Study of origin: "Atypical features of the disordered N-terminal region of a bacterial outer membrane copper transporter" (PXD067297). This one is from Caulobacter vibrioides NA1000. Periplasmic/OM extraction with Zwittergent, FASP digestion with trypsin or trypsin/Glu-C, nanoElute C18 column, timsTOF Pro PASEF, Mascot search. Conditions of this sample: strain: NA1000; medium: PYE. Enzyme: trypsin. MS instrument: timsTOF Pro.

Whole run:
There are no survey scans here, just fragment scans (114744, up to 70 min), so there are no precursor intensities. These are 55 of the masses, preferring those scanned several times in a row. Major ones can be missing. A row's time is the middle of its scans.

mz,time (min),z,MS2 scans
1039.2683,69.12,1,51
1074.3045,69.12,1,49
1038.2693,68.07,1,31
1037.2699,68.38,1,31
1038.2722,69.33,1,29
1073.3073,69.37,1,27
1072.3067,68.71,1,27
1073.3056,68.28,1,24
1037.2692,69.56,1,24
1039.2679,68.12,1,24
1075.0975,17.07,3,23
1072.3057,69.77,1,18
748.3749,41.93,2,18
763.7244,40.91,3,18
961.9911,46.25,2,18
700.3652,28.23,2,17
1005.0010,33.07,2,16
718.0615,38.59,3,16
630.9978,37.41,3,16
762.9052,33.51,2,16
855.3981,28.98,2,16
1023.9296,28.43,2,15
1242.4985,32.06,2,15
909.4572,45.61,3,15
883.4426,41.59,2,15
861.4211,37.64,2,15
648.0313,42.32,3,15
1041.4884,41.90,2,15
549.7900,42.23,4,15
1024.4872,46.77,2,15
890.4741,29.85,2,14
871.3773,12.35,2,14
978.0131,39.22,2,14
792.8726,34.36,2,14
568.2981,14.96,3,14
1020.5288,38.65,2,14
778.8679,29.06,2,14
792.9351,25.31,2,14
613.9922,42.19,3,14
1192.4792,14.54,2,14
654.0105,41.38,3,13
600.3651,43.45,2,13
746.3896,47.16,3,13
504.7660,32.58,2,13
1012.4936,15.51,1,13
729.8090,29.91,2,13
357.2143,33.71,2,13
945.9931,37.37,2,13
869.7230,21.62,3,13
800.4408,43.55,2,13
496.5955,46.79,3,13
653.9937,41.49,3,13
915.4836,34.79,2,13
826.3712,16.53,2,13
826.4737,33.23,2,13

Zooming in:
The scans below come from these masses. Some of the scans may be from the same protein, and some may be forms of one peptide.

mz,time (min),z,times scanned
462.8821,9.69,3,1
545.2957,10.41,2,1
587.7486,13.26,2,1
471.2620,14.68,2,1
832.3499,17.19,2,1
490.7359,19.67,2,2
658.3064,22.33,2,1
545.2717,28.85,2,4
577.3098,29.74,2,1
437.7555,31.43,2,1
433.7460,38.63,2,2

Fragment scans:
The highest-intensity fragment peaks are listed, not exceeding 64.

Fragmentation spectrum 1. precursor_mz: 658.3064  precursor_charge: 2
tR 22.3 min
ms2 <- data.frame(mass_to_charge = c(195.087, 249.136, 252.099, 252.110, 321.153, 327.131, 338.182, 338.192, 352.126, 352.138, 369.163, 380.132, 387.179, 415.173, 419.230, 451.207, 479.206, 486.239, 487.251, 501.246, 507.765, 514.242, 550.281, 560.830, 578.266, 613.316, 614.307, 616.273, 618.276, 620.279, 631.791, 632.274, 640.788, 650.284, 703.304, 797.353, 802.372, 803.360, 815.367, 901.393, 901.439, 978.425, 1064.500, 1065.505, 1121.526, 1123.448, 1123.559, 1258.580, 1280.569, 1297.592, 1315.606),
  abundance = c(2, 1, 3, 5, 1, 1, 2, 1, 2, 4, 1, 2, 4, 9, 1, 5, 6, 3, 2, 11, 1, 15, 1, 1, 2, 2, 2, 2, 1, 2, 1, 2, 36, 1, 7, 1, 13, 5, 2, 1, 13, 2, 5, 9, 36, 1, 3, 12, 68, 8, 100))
Best hit: GHGYVVSDYYR
Confidence in the match: very high
Assignments:
195.087: b2
252.110: b3
321.153: y2-NH3
338.182: y2
387.179: a4
415.173: b4
419.230: int GYVV
501.246: y3
514.242: b5
613.316: b6
616.273: y4
703.304: y5
797.353: b8-H2O
802.372: y6
815.367: b8
901.439: y7
978.425: b9
1064.500: y8
1121.526: y9
1258.580: y10
1315.606: parent

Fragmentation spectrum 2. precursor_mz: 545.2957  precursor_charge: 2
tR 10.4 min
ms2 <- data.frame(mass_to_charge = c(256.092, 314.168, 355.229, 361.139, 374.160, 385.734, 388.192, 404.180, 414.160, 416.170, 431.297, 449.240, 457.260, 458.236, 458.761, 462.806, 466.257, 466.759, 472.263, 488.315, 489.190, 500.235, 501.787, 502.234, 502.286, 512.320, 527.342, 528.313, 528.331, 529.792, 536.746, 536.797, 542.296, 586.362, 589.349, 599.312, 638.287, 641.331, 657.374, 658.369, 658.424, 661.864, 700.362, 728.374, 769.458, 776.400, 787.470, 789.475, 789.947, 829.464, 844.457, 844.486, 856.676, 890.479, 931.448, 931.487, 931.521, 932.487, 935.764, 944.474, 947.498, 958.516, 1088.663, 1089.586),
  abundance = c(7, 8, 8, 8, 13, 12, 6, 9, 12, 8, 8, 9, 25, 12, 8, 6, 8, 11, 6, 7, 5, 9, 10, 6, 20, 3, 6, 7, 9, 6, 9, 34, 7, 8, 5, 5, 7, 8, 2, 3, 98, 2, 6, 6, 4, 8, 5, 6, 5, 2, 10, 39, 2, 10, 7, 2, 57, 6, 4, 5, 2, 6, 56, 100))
Best hit: SASGELGGKGVK
Confidence in the match: very high
Assignments:
414.160: b5-H2O
431.297: y4
457.260: y10-H2O^2
466.257: y10^2
488.315: y5
501.787: y11^2
528.313: y6-NH3
658.424: y7
769.458: y8-H2O
787.470: y8
844.486: y9
931.521: y10
1089.586: parent

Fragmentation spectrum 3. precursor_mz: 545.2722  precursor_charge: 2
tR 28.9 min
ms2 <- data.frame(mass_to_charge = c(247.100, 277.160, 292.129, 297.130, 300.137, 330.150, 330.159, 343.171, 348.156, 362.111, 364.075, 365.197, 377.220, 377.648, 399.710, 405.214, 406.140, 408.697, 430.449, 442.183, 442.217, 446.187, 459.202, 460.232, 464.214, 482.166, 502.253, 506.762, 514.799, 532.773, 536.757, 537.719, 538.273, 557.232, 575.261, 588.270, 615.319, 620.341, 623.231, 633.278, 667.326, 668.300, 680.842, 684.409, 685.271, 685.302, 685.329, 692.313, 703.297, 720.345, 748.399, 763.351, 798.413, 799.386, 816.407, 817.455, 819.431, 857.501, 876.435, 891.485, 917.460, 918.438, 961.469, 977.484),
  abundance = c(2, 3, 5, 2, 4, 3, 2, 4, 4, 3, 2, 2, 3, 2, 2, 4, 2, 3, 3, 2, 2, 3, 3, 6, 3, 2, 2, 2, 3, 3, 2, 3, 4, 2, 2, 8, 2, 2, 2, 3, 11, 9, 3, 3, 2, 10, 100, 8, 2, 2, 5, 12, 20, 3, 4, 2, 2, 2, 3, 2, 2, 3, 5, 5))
Best hit: GAYLPSYYR
Confidence in the match: very high
Assignments:
292.129: b3
343.171: y5^2
348.156: int PSY
377.220: a4
399.710: y6^2
405.214: b4
536.757: parent-NH3^2
588.270: y4
667.326: y5-H2O
668.300: y5-NH3
685.329: y5
798.413: y6
961.469: y7

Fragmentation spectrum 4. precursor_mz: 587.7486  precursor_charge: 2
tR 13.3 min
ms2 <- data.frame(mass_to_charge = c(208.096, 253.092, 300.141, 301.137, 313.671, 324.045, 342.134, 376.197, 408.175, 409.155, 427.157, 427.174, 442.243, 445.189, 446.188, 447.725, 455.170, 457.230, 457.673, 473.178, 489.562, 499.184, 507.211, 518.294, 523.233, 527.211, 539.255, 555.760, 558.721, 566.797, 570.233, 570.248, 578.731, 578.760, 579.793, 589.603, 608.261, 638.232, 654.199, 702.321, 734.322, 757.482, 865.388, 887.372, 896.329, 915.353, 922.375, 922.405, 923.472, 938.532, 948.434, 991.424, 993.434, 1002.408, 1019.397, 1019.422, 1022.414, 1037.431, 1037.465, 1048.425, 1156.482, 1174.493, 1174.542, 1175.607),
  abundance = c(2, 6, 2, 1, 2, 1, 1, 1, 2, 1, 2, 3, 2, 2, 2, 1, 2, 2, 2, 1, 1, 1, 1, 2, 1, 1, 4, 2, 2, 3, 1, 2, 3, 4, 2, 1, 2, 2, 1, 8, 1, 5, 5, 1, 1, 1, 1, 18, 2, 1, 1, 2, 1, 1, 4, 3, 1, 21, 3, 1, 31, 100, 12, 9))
Best hit: HN[Deamidated]GYYYNSR
Confidence in the match: very high
Assignments:
253.092: b2
376.197: y3
455.170: b4-H2O
473.178: b4
499.184: int N[Deamidated]GYY
539.255: y4
702.321: y5
865.388: y6
896.329: b7-NH3
922.405: y7
1019.422: y8-H2O
1037.431: y8
1174.493: parent

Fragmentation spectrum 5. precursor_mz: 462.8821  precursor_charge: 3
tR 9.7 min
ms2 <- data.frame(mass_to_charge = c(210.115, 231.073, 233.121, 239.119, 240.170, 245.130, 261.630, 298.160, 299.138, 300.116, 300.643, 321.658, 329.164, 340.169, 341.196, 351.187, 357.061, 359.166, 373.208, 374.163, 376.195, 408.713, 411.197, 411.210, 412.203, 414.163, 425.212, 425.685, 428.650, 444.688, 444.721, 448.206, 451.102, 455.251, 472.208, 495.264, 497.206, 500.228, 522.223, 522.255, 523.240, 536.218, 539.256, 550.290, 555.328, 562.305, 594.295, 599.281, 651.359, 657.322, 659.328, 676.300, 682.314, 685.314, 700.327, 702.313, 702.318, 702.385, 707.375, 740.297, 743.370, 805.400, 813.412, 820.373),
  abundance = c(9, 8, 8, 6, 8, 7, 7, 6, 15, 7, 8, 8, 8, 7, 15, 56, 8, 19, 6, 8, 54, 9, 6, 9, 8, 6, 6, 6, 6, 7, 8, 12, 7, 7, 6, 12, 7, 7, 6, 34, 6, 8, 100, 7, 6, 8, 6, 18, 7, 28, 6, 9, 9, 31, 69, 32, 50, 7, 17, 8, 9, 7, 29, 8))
Compared with scan 4, the neutral mass is about 212.14 Da heavier. Recurring here: that scan's y3, y4 and y5. Shifted by that mass: scan 4's b4 to 685.314 (b6 here).
Best hit: GRHNGYYYNSR
Confidence in the match: very high
Assignments:
233.121: b4^2
261.630: b5^2
351.187: b3
359.166: y3-NH3
376.195: y3
448.206: b4-NH3
522.223: y4-NH3
522.255: b5
539.256: y4
657.322: a6
685.314: b6
702.318: y5

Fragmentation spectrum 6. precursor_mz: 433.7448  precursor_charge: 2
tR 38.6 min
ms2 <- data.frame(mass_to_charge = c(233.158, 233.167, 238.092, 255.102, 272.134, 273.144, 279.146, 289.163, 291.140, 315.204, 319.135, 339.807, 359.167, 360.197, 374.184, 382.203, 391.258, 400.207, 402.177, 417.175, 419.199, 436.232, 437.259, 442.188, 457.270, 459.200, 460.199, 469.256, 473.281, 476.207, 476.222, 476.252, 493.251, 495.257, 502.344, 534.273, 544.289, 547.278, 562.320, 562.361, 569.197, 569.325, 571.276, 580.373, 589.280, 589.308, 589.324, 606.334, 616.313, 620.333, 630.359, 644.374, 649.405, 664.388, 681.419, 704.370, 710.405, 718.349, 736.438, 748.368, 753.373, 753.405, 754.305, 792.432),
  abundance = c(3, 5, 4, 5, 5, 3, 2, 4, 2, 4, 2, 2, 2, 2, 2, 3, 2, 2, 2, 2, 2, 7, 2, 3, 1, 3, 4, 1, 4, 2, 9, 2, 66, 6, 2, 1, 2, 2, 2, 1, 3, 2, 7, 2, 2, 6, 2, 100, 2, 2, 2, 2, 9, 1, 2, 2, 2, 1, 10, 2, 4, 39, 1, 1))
Best hit: LFLGFNR
Confidence in the match: very high
Assignments:
233.167: a2
272.134: y2-NH3
289.163: y2
419.199: y3-NH3
436.232: y3
476.222: y4-NH3
493.251: y4
589.308: y5-NH3
606.334: y5
753.405: y6

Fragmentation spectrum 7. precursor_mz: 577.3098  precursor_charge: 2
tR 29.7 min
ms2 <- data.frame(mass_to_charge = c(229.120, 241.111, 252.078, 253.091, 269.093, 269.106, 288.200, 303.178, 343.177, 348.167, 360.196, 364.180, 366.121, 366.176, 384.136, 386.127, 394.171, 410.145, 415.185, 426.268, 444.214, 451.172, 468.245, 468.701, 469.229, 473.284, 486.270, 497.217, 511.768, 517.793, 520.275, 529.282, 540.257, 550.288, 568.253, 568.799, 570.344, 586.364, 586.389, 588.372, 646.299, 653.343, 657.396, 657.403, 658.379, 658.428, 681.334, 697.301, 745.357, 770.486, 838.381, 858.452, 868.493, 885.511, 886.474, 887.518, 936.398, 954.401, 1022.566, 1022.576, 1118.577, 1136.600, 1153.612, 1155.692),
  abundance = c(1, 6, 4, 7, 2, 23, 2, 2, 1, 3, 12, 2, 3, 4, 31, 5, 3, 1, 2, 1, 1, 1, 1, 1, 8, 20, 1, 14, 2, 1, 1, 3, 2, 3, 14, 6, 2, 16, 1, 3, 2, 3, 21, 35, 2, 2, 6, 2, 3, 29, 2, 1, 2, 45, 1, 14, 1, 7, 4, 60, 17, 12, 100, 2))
Best hit: MHDIAILGAGR
Confidence in the match: very high
Assignments:
229.120: int DI
241.111: a2
253.091: int HD
269.106: b2
303.178: y3
343.177: y4-NH3
360.196: y4
366.121: b3-H2O
366.176: int HDI
384.136: b3
473.284: y5
497.217: b4
540.257: a5
568.253: b5
568.799: parent-NH3^2
586.364: y6
653.343: a6
657.403: y7
681.334: b6
770.486: y8
868.493: y9-NH3
885.511: y9
1022.576: y10
1153.612: parent

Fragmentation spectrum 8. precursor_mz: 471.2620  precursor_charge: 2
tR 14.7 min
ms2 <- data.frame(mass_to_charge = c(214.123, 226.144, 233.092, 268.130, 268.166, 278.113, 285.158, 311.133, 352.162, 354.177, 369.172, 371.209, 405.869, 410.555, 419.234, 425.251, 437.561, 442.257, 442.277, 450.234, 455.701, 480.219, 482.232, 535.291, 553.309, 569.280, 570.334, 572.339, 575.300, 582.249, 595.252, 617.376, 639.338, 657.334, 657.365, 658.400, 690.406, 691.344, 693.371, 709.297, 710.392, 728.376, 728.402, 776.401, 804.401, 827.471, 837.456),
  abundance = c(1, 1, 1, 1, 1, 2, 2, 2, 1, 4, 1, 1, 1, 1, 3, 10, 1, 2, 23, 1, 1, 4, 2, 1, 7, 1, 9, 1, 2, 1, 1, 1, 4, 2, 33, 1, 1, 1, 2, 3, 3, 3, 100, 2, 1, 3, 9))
Best hit: NVASQPGLR
Confidence in the match: very high
Assignments:
268.130: b3-NH3
268.166: int PGL
285.158: b3
354.177: b4-H2O
425.251: y4-NH3
442.277: y4
482.232: b5-H2O
553.309: y5-NH3
570.334: y5
657.365: y6
710.392: y7-H2O
728.402: y7
827.471: y8

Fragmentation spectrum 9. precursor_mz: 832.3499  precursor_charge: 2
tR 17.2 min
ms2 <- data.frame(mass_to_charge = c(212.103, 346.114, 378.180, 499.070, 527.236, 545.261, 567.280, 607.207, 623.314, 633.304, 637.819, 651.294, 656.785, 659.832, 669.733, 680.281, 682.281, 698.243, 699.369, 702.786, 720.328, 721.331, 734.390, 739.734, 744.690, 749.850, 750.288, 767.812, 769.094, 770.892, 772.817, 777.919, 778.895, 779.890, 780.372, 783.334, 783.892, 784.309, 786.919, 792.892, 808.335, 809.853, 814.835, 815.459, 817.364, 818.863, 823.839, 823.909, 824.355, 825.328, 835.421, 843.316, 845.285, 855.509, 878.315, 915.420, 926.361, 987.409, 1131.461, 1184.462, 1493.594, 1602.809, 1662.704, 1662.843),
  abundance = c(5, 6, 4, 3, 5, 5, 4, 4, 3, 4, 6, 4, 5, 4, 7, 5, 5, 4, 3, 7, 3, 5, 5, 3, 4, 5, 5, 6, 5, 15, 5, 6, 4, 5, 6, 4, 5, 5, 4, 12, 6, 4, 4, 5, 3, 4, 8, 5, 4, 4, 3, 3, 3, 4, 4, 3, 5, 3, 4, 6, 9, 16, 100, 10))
Best hit: VAAGYSGNEAAAEAC[Carbamidomethyl]AK with an aluminium ion in place of three protons (+23.958 Da) (unlocalised)
Confidence in the match: low
Assignments:
378.180: y3
702.786: y14-H2O^2
720.328: b8
823.839: parent-NH3^2
926.361: b10-H2O
1184.462: y12-H2O
1493.594: y15

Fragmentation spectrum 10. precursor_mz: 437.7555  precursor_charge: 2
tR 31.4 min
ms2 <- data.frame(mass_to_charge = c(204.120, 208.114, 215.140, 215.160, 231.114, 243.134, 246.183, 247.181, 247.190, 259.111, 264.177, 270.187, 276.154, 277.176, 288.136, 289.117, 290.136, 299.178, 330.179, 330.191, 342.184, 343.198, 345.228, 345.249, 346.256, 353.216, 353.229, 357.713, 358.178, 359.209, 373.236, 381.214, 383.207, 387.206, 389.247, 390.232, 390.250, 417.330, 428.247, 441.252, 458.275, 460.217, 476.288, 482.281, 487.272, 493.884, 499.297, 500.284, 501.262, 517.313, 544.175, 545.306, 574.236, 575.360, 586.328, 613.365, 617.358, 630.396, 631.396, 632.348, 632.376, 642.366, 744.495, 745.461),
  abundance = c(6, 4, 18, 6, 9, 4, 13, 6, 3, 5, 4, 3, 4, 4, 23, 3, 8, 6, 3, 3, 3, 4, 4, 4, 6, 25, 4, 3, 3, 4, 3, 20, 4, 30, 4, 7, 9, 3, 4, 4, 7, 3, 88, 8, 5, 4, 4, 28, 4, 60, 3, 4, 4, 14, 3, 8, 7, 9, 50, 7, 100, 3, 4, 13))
Best hit: ELGVMVVK
Confidence in the match: very high
Assignments:
215.140: a2
243.134: b2
246.183: y2
288.136: int GVM
345.249: y3
373.236: y7^2
381.214: b4-H2O
387.206: int GVMV
476.288: y4
575.360: y5
632.376: y6
745.461: y7

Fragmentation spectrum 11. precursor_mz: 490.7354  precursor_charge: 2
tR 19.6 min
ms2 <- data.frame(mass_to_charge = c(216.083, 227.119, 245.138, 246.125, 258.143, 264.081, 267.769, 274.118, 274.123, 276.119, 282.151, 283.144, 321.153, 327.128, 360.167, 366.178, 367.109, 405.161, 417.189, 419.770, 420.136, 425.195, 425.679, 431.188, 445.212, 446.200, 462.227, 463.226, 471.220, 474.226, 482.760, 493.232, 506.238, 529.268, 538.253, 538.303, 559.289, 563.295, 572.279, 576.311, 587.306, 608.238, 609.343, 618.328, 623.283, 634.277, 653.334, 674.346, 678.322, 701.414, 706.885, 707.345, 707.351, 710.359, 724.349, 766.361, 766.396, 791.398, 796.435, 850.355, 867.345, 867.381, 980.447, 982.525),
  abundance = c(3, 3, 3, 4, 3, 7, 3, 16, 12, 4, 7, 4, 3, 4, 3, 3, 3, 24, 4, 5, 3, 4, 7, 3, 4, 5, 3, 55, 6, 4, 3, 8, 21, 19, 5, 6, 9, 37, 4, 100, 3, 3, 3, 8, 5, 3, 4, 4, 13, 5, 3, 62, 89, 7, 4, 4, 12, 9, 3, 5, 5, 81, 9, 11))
Best hit: IC[Carbamidomethyl]MISNSR
Confidence in the match: very high
Assignments:
246.125: a2
274.123: b2
405.161: b3
425.679: y7-NH3^2
445.212: y4-H2O
446.200: y4-NH3
463.226: y4
559.289: y5-NH3
576.311: y5
707.351: y6
850.355: y7-NH3
867.381: y7

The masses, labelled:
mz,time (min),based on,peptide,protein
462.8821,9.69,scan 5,GRHNGYYYNSR,Uncharacterized protein (A0A0H3CAV6)
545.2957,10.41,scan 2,SASGELGGKGVK,idhA
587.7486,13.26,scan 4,HN[Deamidated]GYYYNSR,Uncharacterized protein (A0A0H3CAV6)
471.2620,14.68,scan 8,NVASQPGLR,idhA
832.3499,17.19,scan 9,VAAGYSGNEAAAEAC[Carbamidomethyl]AK with an aluminium ion in place of three protons (+23.958 Da); the site is not settled (only a guess),"Acetoacetyl-CoA reductase (A0A0H3C629), if the peptide is right"
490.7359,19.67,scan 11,IC[Carbamidomethyl]MISNSR,idhA
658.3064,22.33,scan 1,GHGYVVSDYYR,Uncharacterized protein (A0A0H3CAV6)
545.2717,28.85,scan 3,GAYLPSYYR,Uncharacterized protein (A0A0H3CAV6)
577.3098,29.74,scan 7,MHDIAILGAGR,idhA
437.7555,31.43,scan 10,ELGVMVVK,Acetoacetyl-CoA reductase (A0A0H3C629)
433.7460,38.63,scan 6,LFLGFNR,idhA

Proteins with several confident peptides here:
- Scans 1, 3, 4 and 5: 4 peptides of Uncharacterized protein (CCNA_02517, A0A0H3CAV6). These scans cover residues 82-92 and 118-137 of its 173 residues.
- Scans 2, 6, 7, 8 and 11: 5 peptides of Myo-inositol 2-dehydrogenase IdhA (idhA, A0A0H3C7V9). These scans cover residues 1-11, 19-27, 103-121 and 221-228 of its 328 residues.